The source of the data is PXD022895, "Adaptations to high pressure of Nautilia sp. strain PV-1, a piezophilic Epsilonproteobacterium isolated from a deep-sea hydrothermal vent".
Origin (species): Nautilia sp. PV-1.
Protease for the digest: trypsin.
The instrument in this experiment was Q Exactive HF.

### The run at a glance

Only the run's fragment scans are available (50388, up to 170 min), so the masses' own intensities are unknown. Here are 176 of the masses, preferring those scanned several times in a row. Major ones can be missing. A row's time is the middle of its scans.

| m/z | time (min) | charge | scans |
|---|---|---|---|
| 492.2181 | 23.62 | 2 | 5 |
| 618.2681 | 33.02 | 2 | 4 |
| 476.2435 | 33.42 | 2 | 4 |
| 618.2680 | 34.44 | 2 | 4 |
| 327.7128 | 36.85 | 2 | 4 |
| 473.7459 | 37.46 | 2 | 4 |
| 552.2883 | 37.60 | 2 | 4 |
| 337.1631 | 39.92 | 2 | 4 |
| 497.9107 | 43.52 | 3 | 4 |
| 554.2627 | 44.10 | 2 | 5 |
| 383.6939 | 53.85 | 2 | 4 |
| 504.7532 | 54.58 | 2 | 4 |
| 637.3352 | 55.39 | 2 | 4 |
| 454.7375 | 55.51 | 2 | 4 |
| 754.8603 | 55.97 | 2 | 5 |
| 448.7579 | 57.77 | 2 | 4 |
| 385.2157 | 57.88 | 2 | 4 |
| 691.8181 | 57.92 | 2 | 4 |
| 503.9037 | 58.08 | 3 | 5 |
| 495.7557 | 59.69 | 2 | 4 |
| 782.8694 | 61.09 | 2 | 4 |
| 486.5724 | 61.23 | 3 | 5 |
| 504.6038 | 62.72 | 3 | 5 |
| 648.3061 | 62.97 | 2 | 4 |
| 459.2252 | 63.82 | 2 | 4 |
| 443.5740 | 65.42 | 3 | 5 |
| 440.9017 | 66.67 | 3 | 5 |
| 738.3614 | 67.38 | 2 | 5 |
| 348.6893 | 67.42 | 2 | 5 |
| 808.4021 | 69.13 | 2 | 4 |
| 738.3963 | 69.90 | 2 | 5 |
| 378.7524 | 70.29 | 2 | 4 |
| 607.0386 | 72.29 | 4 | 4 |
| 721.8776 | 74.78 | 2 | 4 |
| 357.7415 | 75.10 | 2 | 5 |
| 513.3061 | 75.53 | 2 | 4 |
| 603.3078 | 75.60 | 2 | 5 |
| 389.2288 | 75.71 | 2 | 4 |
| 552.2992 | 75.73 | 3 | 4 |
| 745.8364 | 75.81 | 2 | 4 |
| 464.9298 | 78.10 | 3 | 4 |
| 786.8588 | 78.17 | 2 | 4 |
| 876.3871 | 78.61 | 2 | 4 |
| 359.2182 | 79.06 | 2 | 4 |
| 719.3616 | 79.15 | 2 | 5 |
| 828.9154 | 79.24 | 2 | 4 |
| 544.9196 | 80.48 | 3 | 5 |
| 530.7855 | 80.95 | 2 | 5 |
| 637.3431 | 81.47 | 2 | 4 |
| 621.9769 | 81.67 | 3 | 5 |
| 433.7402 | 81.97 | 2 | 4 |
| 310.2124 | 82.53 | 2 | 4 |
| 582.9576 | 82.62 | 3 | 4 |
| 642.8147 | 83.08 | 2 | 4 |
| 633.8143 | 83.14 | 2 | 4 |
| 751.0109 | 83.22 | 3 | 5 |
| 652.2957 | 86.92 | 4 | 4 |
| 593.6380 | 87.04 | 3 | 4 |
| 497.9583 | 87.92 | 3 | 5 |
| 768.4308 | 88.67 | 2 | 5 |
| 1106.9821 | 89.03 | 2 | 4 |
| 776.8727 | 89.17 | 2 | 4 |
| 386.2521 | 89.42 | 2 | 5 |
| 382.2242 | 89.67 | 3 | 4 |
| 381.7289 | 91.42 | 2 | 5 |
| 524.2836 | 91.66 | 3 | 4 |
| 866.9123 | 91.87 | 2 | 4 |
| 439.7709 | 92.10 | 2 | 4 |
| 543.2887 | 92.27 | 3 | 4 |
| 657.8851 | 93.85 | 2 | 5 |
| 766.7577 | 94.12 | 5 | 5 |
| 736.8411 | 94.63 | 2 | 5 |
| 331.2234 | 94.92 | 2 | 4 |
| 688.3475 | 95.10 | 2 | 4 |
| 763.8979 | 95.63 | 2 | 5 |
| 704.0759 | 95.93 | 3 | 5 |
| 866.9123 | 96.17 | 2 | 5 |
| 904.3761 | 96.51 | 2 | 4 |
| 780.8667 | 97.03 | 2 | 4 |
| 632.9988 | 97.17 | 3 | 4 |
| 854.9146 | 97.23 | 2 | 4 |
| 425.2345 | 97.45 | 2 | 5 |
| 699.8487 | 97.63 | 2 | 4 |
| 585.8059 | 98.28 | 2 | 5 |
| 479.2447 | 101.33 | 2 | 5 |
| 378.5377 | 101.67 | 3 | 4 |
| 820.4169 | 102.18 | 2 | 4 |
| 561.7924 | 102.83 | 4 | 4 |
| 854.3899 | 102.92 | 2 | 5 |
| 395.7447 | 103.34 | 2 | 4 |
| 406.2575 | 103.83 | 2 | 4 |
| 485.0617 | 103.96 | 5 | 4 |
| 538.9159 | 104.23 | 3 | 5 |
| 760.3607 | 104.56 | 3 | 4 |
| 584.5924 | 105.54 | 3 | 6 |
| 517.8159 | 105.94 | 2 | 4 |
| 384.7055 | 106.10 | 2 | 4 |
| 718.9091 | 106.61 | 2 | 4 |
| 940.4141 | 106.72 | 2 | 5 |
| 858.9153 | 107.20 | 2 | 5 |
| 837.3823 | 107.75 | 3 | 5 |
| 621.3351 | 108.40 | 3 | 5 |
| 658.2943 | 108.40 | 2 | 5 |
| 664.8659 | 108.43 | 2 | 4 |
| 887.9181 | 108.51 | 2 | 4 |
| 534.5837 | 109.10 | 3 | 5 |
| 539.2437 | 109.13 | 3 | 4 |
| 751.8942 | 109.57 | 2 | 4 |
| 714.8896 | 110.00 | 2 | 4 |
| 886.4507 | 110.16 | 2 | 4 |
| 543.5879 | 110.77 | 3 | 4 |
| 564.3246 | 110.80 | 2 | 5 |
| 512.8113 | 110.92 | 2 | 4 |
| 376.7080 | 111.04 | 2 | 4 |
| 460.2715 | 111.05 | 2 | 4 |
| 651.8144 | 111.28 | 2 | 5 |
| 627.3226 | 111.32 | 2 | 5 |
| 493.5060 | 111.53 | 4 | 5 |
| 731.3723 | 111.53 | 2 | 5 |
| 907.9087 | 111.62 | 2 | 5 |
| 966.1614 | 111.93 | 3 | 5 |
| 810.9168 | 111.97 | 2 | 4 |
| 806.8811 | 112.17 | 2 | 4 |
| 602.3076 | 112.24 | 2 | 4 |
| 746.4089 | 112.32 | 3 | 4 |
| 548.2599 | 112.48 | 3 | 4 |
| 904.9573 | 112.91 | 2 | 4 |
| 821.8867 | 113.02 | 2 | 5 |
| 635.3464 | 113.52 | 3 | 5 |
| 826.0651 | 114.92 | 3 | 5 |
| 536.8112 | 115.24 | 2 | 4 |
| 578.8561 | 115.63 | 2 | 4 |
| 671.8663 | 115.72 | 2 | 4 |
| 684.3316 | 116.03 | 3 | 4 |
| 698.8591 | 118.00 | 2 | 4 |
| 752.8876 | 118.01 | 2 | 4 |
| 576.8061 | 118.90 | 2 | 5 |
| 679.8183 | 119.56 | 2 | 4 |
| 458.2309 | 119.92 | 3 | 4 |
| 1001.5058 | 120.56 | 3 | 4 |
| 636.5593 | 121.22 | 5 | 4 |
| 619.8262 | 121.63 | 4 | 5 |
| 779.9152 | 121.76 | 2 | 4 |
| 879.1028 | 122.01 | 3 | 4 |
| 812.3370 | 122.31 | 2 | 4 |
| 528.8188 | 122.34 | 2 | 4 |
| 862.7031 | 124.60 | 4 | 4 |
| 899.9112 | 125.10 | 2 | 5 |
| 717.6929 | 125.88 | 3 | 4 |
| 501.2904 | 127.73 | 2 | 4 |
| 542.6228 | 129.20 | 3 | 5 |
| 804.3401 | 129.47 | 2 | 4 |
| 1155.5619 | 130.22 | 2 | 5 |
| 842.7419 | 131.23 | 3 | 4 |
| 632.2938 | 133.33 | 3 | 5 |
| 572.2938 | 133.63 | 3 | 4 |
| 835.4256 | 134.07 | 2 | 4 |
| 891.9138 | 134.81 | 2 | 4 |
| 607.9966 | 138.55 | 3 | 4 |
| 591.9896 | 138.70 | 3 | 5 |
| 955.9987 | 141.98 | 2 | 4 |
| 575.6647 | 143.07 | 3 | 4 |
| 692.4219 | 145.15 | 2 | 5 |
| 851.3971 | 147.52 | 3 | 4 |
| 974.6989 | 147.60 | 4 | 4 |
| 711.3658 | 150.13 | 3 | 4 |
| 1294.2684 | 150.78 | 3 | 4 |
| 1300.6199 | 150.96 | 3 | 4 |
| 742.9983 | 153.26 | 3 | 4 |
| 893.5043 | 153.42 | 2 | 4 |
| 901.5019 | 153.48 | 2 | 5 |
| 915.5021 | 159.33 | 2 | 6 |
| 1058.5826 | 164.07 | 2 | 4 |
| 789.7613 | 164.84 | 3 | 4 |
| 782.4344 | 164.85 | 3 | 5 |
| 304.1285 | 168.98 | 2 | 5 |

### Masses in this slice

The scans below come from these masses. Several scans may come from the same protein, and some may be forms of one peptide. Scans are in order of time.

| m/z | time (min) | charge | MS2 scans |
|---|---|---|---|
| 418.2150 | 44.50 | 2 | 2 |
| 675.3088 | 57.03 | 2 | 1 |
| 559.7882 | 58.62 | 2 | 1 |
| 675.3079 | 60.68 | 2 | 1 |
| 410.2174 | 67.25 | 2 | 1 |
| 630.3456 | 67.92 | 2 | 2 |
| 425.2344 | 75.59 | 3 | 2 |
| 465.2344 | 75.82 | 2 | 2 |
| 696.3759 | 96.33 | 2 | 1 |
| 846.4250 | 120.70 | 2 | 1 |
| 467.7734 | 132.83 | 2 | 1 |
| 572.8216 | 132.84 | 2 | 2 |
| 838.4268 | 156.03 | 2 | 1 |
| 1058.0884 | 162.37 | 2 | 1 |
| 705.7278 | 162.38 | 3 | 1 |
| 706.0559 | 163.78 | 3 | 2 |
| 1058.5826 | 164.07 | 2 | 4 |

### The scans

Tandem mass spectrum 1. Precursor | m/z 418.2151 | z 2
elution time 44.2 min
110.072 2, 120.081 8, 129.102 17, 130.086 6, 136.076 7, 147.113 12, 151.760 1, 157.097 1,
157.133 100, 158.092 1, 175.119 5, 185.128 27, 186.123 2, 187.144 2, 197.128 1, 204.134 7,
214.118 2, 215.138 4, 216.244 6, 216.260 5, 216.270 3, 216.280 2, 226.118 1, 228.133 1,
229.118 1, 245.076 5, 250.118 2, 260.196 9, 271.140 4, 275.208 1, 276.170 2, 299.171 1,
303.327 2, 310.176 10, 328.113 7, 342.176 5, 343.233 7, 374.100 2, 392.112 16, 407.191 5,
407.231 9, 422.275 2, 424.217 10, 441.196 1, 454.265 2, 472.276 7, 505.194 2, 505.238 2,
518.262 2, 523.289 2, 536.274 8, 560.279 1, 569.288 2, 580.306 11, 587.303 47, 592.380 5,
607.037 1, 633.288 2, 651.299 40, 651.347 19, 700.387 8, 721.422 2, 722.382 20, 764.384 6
Matches:
#1 ALDEM[Oxidation]LK, 0.99
Peak annotations:
y1	147.113
y2	260.196
y3	407.231
y4	536.274
y5	651.299
y6	764.384
b2	185.128
y1-H2O	129.102
y1-NH3	130.086
y3-CH4SO	343.233
y4-CH4SO	472.276
y4-H2O	518.262
y5-CH4SO	587.303
y5-H2O	633.288
y6-CH4SO	700.387
a2	157.133
internal LD	229.118
internal DE	245.076
internal DEM[Oxidation]-H2O	374.100
internal DEM[Oxidation]	392.112
internal LDEM[Oxidation]	505.194

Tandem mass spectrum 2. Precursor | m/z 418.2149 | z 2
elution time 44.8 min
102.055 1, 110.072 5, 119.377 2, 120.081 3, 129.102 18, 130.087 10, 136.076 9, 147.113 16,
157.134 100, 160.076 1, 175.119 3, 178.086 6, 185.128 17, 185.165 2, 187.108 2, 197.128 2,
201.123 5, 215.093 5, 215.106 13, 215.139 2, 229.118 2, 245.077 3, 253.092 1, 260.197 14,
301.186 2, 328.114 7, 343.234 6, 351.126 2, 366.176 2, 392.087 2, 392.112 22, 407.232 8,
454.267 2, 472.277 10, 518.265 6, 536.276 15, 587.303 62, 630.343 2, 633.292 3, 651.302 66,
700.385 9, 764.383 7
Same precursor as scan 1. The peaks in common include scan 1's b2, y1, y2, y3, y4, y5 and y6.
Matches:
#1 ALDEM[Oxidation]LK, 0.99
Peak annotations:
y1	147.113
y2	260.197
y3	407.232
y4	536.276
y5	651.302
y6	764.383
b2	185.128
y1-H2O	129.102
y1-NH3	130.087
y3-CH4SO	343.234
y4-CH4SO	472.277
y4-H2O	518.265
y5-CH4SO	587.303
y5-H2O	633.292
y6-CH4SO	700.385
a2	157.134
internal LD-CO	201.123
internal LD	229.118
internal DE	245.077
internal DEM[Oxidation]	392.112
immonium E	102.055

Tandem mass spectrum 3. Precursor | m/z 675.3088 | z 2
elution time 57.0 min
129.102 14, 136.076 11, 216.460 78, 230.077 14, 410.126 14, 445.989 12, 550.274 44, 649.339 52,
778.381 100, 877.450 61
Matches:
#1 GADDNVEVFNNR, 0.90
Peak annotations:
y4	550.274
y5	649.339
y6	778.381
y7	877.450
internal DN	230.077

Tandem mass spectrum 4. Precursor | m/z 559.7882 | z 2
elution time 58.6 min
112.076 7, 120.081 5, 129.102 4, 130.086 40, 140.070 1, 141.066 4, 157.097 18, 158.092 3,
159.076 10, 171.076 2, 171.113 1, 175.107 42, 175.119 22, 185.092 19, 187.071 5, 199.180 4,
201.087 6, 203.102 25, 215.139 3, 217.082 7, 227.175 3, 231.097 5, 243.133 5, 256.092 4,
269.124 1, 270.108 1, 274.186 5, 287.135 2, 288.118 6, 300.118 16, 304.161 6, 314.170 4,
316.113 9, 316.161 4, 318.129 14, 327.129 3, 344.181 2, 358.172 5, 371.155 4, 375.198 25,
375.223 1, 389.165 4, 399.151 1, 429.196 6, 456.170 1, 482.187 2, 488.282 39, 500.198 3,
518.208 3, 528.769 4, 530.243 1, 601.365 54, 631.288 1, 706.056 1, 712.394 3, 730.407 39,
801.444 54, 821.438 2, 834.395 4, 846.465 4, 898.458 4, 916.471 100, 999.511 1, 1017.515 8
Matches:
#1 TTDAELIAER, 0.99
Peak annotations:
y1	175.119
y2	304.161
y3	375.198
y4	488.282
y5	601.365
y6	730.407
y7	801.444
y8	916.471
y9	1017.515
b2	203.102
b3	318.129
b4	389.165
b5	518.208
b6	631.288
y1-NH3	158.092
y2-NH3	287.135
y3-NH3	358.172
y6-H2O	712.394
y8-H2O	898.458
y9-H2O	999.511
b2-H2O	185.092
b3-H2O	300.118
b4-H2O	371.155
b5-H2O	500.198
a2	175.107
internal DA-CO	159.076
internal DA	187.071
internal LI-CO	199.180
internal AE	201.087
internal EL-CO	215.139
internal TD	217.082
internal LI	227.175
internal EL	243.133
internal TDA-H2O	270.108
internal TDA	288.118
internal AEL	314.170
internal DAE	316.113
internal DAEL	429.196

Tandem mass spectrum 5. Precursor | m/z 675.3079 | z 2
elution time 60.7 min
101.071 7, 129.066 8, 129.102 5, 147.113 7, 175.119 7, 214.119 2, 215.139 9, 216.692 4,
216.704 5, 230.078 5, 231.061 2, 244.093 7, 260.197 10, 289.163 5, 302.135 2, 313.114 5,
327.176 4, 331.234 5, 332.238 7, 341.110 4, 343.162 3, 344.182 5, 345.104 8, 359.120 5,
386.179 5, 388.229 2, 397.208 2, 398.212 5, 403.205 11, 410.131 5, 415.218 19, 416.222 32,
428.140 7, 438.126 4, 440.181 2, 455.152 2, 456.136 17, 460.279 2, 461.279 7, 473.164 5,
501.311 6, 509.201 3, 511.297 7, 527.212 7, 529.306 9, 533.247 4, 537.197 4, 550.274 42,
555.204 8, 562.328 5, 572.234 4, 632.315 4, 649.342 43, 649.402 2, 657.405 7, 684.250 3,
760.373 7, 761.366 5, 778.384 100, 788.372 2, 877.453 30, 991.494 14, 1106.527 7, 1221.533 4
Same precursor as scan 3, but 4 min later. Shared peaks include that scan's y4, y5, y6 and y7.
Matches:
#1 GADDNVEVFNNR, 0.99
Peak annotations:
y1	175.119
y2	289.163
y3	403.205
y4	550.274
y5	649.342
y6	778.384
y7	877.453
y8	991.494
y9	1106.527
b2	129.066
b3	244.093
b4	359.120
b5	473.164
b6	572.234
y3-NH3	386.179
y4-NH3	533.247
y5-NH3	632.315
y6-H2O	760.373
y6-NH3	761.366
b4-H2O	341.110
b5-H2O	455.152
b5-NH3	456.136
b6-NH3	555.204
b7-NH3	684.250
a2	101.071
internal NV	214.119
internal DN	230.078
internal DD	231.061
internal NVE	343.162
internal DDN	345.104

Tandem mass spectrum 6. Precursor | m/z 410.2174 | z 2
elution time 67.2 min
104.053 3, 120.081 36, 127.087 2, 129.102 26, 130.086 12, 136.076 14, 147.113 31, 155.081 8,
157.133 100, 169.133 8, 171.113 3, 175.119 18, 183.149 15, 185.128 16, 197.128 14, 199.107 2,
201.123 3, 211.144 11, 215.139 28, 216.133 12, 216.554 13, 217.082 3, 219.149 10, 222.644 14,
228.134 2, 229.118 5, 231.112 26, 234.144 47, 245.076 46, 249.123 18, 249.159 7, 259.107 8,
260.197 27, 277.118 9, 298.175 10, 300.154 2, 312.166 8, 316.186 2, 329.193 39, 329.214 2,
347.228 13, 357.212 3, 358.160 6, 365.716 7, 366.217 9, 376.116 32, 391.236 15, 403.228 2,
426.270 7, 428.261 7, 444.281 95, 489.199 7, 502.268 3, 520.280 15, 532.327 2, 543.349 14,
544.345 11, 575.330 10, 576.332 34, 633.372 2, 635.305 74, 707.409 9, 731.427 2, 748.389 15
Against scan 2, the neutral mass is about 16.00 Da lighter. The peaks in common include scan 2's b2, y1 and y2. Moved by the same mass: scan 2's y3 to 391.236, y4 to 520.280, y5 to 635.305, y6 to 748.389.
Matches:
#1 ALDEMLK, 0.99
Peak annotations:
y1	147.113
y2	260.197
y3	391.236
y4	520.280
y5	635.305
y6	748.389
b2	185.128
b3	300.154
y1-H2O	129.102
y1-NH3	130.086
y4-H2O	502.268
a2	157.133
internal LDE	358.160
internal DEM	376.116
internal LDEM	489.199
immonium M	104.053

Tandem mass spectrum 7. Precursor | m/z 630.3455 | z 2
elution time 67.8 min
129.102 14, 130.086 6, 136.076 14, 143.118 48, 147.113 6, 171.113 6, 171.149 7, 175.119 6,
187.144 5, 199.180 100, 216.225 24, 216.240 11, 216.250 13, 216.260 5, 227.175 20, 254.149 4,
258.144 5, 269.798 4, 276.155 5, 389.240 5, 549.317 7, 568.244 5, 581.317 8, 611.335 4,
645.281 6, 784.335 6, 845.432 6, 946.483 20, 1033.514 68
Matches:
#1 LISTDNNIIEK, 0.99
Peak annotations:
y1	147.113
y2	276.155
y3	389.240
y7	845.432
y8	946.483
y9	1033.514
b2	227.175
y1-H2O	129.102
y1-NH3	130.086
y2-H2O	258.144
a2	199.180

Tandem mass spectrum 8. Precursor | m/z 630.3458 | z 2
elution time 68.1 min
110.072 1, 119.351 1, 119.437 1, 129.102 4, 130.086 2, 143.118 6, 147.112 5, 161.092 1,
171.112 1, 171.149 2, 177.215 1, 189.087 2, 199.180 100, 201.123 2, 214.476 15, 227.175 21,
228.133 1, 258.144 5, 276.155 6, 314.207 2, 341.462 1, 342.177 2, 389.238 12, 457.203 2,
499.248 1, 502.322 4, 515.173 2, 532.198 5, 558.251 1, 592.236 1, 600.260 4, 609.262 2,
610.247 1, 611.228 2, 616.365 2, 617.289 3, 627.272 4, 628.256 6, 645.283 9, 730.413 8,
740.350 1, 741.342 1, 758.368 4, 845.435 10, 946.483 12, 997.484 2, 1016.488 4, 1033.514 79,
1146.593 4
Same precursor as scan 7 and at about the same time. Recurring here: scan 7's b2, y1, y2, y3, y7, y8 and y9.
Matches:
#1 LISTDNNIIEK, 0.99
Peak annotations:
y1	147.112
y2	276.155
y3	389.238
y4	502.322
y5	616.365
y6	730.413
y7	845.435
y8	946.483
y9	1033.514
y10	1146.593
b2	227.175
b3	314.207
b7	758.368
y1-H2O	129.102
y1-NH3	130.086
y2-H2O	258.144
y9-NH3	1016.488
b7-H2O	740.350
b7-NH3	741.342
a2	199.180
internal ST-CO	161.092
internal ST	189.087
internal IS	201.123
internal NI	228.133
internal NNI	342.177
internal DNNI	457.203

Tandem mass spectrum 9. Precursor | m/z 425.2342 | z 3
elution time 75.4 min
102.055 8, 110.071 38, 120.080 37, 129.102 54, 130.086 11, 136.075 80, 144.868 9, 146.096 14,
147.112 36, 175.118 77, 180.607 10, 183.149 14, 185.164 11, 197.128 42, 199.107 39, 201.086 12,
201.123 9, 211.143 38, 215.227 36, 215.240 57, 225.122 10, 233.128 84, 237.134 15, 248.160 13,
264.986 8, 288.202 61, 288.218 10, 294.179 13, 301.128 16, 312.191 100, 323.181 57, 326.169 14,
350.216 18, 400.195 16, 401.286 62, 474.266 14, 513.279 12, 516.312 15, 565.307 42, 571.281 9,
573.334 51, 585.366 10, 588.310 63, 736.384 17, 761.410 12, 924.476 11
Matches:
#1 IVHYSTGDLLR, 0.99
Peak annotations:
y1	175.118
y2	288.202
y3	401.286
y4	516.312
y5	573.334
y7	761.410
y8	924.476
b3	350.216
b4	513.279
a2	185.164
internal VHY	400.195
immonium H	110.071
immonium Y	136.075

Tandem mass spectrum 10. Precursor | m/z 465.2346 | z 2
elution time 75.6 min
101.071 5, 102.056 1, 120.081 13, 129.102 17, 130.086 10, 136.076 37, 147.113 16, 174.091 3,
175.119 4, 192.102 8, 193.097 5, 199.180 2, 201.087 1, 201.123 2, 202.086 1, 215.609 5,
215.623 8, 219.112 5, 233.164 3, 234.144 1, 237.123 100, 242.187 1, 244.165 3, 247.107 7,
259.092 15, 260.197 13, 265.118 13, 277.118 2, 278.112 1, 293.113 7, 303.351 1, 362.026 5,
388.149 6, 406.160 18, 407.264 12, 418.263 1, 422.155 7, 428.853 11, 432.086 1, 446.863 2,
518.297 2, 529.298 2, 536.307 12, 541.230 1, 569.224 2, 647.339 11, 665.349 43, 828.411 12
Matches:
#1 TYEEFLK, 0.99
Peak annotations:
y1	147.113
y2	260.197
y3	407.264
y4	536.307
y5	665.349
y6	828.411
b2	265.118
y1-H2O	129.102
y1-NH3	130.086
y2-H2O	242.187
y4-H2O	518.297
y5-H2O	647.339
b2-H2O	247.107
a2	237.123
internal EE	259.092
internal EF	277.118
internal YE	293.113
internal EEF-H2O	388.149
internal EEF	406.160
internal YEE	422.155
internal YEEF	569.224
immonium E	102.056
immonium F	120.081
immonium Y	136.076

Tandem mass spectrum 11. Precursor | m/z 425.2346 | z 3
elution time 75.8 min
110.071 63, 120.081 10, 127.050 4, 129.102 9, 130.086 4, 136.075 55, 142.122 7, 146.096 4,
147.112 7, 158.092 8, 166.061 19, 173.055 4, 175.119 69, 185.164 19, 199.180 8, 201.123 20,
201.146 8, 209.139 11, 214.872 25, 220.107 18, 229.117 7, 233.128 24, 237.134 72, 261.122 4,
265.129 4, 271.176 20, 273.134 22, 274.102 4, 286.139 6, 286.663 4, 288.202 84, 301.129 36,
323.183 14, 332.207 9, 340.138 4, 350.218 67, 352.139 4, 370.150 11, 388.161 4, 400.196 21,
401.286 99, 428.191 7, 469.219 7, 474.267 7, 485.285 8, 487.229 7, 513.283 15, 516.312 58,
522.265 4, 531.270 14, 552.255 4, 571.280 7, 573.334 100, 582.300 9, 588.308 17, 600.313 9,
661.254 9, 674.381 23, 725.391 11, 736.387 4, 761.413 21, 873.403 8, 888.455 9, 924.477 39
The same precursor as scan 9 and at about the same time. Shared peaks include scan 9's b4, y1, y2, y3, y4, y5, y7 and y8.
Matches:
#1 IVHYSTGDLLR, 0.99
Peak annotations:
y1	175.119
y2	288.202
y3	401.286
y3(2+)	201.146
y4	516.312
y5	573.334
y6	674.381
y7	761.413
y8	924.477
y9(2+)	531.270
b3	350.218
b4	513.283
b5	600.313
b8	873.403
y1-NH3	158.092
y2-NH3	271.176
y9-H2O(2+)	522.265
b3-H2O	332.207
b5-H2O	582.300
a2	185.164
a4	485.285
internal GD	173.055
internal DL-CO	201.123
internal VH-CO	209.139
internal DL	229.117
internal VH	237.134
internal HY-CO	273.134
internal TGD	274.102
internal GDL	286.139
internal HY	301.129
internal HYS-H2O	370.150
internal HYS	388.161
internal VHY	400.196
internal VHYS	487.229
immonium H	110.071
immonium Y	136.075

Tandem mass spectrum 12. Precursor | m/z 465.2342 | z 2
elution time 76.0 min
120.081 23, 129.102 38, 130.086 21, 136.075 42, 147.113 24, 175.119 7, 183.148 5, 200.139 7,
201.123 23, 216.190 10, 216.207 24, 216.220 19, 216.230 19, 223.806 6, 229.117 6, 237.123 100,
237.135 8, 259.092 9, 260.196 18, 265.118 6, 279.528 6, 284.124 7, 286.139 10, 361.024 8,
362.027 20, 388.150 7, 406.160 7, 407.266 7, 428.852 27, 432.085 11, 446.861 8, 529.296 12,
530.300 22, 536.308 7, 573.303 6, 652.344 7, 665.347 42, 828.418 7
Same precursor as scan 10 and at about the same time. Shared peaks include that scan's b2, y1, y2, y3, y4, y5 and y6.
Matches:
#1 TYEEFLK, 0.99
Peak annotations:
y1	147.113
y2	260.196
y3	407.266
y4	536.308
y5	665.347
y6	828.418
b2	265.118
y1-H2O	129.102
y1-NH3	130.086
a2	237.123
internal EE	259.092
internal EEF-H2O	388.150
internal EEF	406.160
immonium F	120.081
immonium Y	136.075

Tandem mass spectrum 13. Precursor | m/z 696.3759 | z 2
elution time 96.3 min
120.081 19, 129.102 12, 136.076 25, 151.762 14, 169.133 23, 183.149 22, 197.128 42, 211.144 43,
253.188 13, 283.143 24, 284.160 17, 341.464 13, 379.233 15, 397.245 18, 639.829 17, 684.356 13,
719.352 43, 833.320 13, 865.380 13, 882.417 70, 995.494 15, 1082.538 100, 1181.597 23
Matches:
#1 IPVSLYGSGEIEK, 0.99
Peak annotations:
y7	719.352
y8	882.417
y9	995.494
y10	1082.538
y11	1181.597
y12(2+)	639.829
b2	211.144
b4	397.245
y1-H2O	129.102
y8-NH3	865.380
b4-H2O	379.233
a2	183.149
internal PV-CO	169.133
internal PV	197.128
internal PVS	284.160
immonium Y	136.076

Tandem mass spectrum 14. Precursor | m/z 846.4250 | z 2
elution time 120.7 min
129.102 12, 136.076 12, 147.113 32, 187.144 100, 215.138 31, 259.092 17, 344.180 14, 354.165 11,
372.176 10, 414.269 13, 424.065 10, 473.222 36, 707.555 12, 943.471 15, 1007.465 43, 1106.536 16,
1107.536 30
Matches:
#1 TIEEIVDEM[Oxidation]EQVIK, 0.90
Peak annotations:
y1	147.113
y8	1007.465
y9	1106.536
b2	215.138
b3	344.180
b4	473.222
y1-H2O	129.102
y8-CH4SO	943.471
a2	187.144
internal EE	259.092
internal IEE-H2O	354.165
internal IEE	372.176

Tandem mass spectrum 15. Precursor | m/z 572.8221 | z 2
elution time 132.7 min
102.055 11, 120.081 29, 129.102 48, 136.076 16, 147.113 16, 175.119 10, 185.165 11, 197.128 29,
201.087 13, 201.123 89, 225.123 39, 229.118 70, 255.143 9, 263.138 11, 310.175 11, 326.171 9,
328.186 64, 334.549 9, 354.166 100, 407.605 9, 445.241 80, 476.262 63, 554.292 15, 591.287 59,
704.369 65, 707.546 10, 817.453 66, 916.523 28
Matches:
#1 DIVLIDGFPR, 0.99
Peak annotations:
y1	175.119
y4	476.262
y5	591.287
y6	704.369
y7	817.453
y8	916.523
b2	229.118
b3	328.186
y2-NH3	255.143
b3-H2O	310.175
a2	201.123
immonium F	120.081

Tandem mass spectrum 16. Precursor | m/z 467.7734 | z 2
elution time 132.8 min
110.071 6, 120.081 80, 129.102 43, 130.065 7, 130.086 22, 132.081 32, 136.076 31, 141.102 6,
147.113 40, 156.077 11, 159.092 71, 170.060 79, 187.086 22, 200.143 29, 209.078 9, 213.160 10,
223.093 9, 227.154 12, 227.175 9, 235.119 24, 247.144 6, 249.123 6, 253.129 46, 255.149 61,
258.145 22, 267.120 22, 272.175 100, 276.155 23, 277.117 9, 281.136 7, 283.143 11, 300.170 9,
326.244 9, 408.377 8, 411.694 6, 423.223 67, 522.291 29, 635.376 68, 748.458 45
Matches:
#1 WILVFEK, 0.99
Peak annotations:
y1	147.113
y2	276.155
y3	423.223
y4	522.291
y5	635.376
y6	748.458
b2	300.170
y1-H2O	129.102
y1-NH3	130.086
y2-H2O	258.145
a2	272.175
internal LV	213.160
internal IL	227.175
internal VF	247.144
internal FE-CO	249.123
internal FE	277.117
internal ILV	326.244
immonium F	120.081
immonium W	159.092

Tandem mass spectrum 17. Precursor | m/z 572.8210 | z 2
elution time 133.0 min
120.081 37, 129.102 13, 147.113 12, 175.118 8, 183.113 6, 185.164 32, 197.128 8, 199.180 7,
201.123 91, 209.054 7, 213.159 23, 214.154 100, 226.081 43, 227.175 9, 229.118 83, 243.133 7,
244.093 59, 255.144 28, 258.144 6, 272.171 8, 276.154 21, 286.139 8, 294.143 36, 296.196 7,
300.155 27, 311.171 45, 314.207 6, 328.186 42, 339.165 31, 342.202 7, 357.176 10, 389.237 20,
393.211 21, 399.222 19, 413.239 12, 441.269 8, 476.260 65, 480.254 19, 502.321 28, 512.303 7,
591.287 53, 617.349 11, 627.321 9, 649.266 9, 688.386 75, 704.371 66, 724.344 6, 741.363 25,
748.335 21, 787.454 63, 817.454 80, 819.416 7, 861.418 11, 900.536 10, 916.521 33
Same precursor as scan 15 and at about the same time. The peaks in common include scan 15's b2, b3, y1, y4, y5, y6, y7 and y8.
Matches:
#1 DIVLIDGFPR, 0.99
Peak annotations:
y1	175.118
y2	272.171
y4	476.260
y5	591.287
y6	704.371
y7	817.454
y8	916.521
b2	229.118
b3	328.186
b4	441.269
y2-NH3	255.144
a2	201.123
internal IV-CO	185.164
internal LI-CO	199.180
internal IV	213.159
internal LI	227.175
internal IDG	286.139
internal LID	342.202
internal LIDG	399.222
immonium F	120.081
Likely co-fragmented peptide: NHPNADVLLNFASFR/3 at m/z 572.29, with y4 480.254, y5 627.321, b6 649.266, y6 741.363, b7 748.335, b8 861.418

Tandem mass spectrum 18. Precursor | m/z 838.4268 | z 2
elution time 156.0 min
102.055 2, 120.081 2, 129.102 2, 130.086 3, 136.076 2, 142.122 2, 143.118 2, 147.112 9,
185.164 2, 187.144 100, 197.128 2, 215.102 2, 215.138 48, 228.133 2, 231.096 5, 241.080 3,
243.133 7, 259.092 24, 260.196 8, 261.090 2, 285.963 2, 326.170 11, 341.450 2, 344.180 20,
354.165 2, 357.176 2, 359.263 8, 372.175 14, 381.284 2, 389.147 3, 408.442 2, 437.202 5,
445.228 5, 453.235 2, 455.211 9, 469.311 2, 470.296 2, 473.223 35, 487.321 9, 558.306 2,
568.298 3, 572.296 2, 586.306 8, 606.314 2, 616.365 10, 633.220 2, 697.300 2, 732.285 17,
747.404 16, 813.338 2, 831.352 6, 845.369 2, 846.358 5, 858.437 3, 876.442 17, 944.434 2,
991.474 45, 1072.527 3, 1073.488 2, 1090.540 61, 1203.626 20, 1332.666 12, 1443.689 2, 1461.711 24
Compared with scan 14, the neutral mass is about 16.00 Da lighter. The peaks in common include scan 14's b2, b3, b4 and y1. Moved by the same mass: scan 14's y8 to 991.474, y9 to 1090.540.
Matches:
#1 TIEEIVDEMEQVIK, 0.99
Peak annotations:
y1	147.112
y2	260.196
y3	359.263
y4	487.321
y5	616.365
y6	747.404
y7	876.442
y8	991.474
y9	1090.540
y10	1203.626
y11	1332.666
y12	1461.711
b2	215.138
b3	344.180
b4	473.223
b5	586.306
y1-H2O	129.102
y1-NH3	130.086
y4-H2O	469.311
y4-NH3	470.296
y7-H2O	858.437
y9-H2O	1072.527
y12-H2O	1443.689
b2-H2O	197.128
b3-H2O	326.170
b4-H2O	455.211
b5-H2O	568.298
a2	187.144
a4	445.228
internal VD	215.102
internal QV	228.133
internal EE-CO	231.096
internal EE-H2O	241.080
internal IE	243.133
internal EE	259.092
internal EM	261.090
internal IEE-H2O	354.165
internal EQV	357.176
internal IEE	372.175
internal MEQ	389.147
immonium E	102.055

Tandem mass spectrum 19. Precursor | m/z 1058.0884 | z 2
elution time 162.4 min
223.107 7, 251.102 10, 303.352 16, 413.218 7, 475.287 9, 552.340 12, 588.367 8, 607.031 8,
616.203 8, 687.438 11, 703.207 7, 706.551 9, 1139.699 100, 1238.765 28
Matches:
#1 SYIDNGNLVPLEIVINTIK, 0.90
Peak annotations:
y4	475.287
y5	588.367
y6	687.438
y10	1139.699
y11	1238.765
b2	251.102
a2	223.107
internal PLEIV	552.340

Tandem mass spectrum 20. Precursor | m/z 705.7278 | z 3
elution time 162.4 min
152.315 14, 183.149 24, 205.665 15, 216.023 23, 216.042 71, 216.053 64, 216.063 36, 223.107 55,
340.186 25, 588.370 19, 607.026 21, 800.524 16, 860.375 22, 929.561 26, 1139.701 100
Matches:
#1 SYIDNGNLVPLEIVINTIK, 0.60
Peak annotations:
y5	588.370
y7	800.524
y8	929.561
y10	1139.701
b8-NH3	860.375
a2	223.107
internal PLE	340.186

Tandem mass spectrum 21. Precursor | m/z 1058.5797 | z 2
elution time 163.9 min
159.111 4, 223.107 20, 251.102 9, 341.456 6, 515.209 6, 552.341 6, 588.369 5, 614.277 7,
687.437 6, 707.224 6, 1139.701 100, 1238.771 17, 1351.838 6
Relative to scan 19, this peptide measures about 0.98 Da heavier. Shared peaks include scan 19's b2, y5, y6, y10 and y11.
Matches:
#1 SYIDN[Deamidated]GNLVPLEIVINTIK, 0.75
#2 SYIDNGN[Deamidated]LVPLEIVINTIK, 0.15
Peak annotations (top candidate):
y5	588.369
y6	687.437
y10	1139.701
y11	1238.771
b2	251.102
a2	223.107
internal PLEIV	552.341

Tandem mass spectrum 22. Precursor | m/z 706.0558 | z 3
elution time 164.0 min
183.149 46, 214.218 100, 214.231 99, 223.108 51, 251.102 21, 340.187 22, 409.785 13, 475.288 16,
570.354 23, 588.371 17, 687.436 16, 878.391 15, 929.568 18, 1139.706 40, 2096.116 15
Relative to scan 19, this peptide measures about 0.98 Da heavier. Recurring here: that scan's b2, y4, y5, y6 and y10.
Matches:
#1 SYIDN[Deamidated]GNLVPLEIVINTIK, 0.75
#2 SYIDNGN[Deamidated]LVPLEIVINTIK, 0.10
Peak annotations (top candidate):
y4	475.288
y5	588.371
y6	687.436
y8	929.568
y10	1139.706
y10(2+)	570.354
b2	251.102
b8	878.391
a2	223.108
internal PLE	340.187

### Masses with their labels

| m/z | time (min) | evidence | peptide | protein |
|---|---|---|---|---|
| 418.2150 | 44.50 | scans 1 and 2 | ALDEM[Oxidation]LK | adk |
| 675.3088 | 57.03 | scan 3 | GADDNVEVFNNR | adk |
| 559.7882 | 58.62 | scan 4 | TTDAELIAER | adk |
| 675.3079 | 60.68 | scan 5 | GADDNVEVFNNR | adk |
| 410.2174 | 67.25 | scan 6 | ALDEMLK | adk |
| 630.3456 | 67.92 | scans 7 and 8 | LISTDNNIIEK | HP0268 domain-containing protein (B9L7T4) |
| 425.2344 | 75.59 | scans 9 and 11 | IVHYSTGDLLR | adk |
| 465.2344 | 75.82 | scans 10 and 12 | TYEEFLK | HP0268 domain-containing protein (B9L7T4) |
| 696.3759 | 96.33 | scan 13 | IPVSLYGSGEIEK | Methyltransferase domain-containing protein (B9L8T2) |
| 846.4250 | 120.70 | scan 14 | TIEEIVDEM[Oxidation]EQVIK | adk |
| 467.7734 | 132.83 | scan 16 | WILVFEK | Methyltransferase domain-containing protein (B9L8T2) |
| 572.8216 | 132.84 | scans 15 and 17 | DIVLIDGFPR | adk |
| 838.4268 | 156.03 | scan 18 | TIEEIVDEMEQVIK | adk |
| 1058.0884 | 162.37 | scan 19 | SYIDNGNLVPLEIVINTIK | adk |
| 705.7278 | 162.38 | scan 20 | SYIDNGNLVPLEIVINTIK (uncertain) | adk, if the peptide is right |
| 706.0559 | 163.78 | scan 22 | SYIDN[Deamidated]GNLVPLEIVINTIK (uncertain) | adk |
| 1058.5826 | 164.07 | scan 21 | SYIDN[Deamidated]GNLVPLEIVINTIK (uncertain) | adk |

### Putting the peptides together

- Scans 1, 2, 3, 4, 5, 6, 9, 11, 14, 15, 17, 18, 19, 21 and 22: 7 peptides of Adenylate kinase (adk, B9L9Y8, Nautilia profundicola). These scans cover residues 16-25, 30-40, 55-73, 82-91, 98-104, 134-145 and 174-187 of its 192 residues. Scan 20 may belong here too.
- Scans 7, 8, 10 and 12: 2 peptides of HP0268 domain-containing protein (NAMH_0268, B9L7T4, Nautilia profundicola). These scans cover residues 5-22 of its 76 residues.
- Scans 13 and 16: 2 peptides of Methyltransferase domain-containing protein (NAMH_0624, B9L8T2, Nautilia profundicola). These scans cover residues 204-223 of its 223 residues.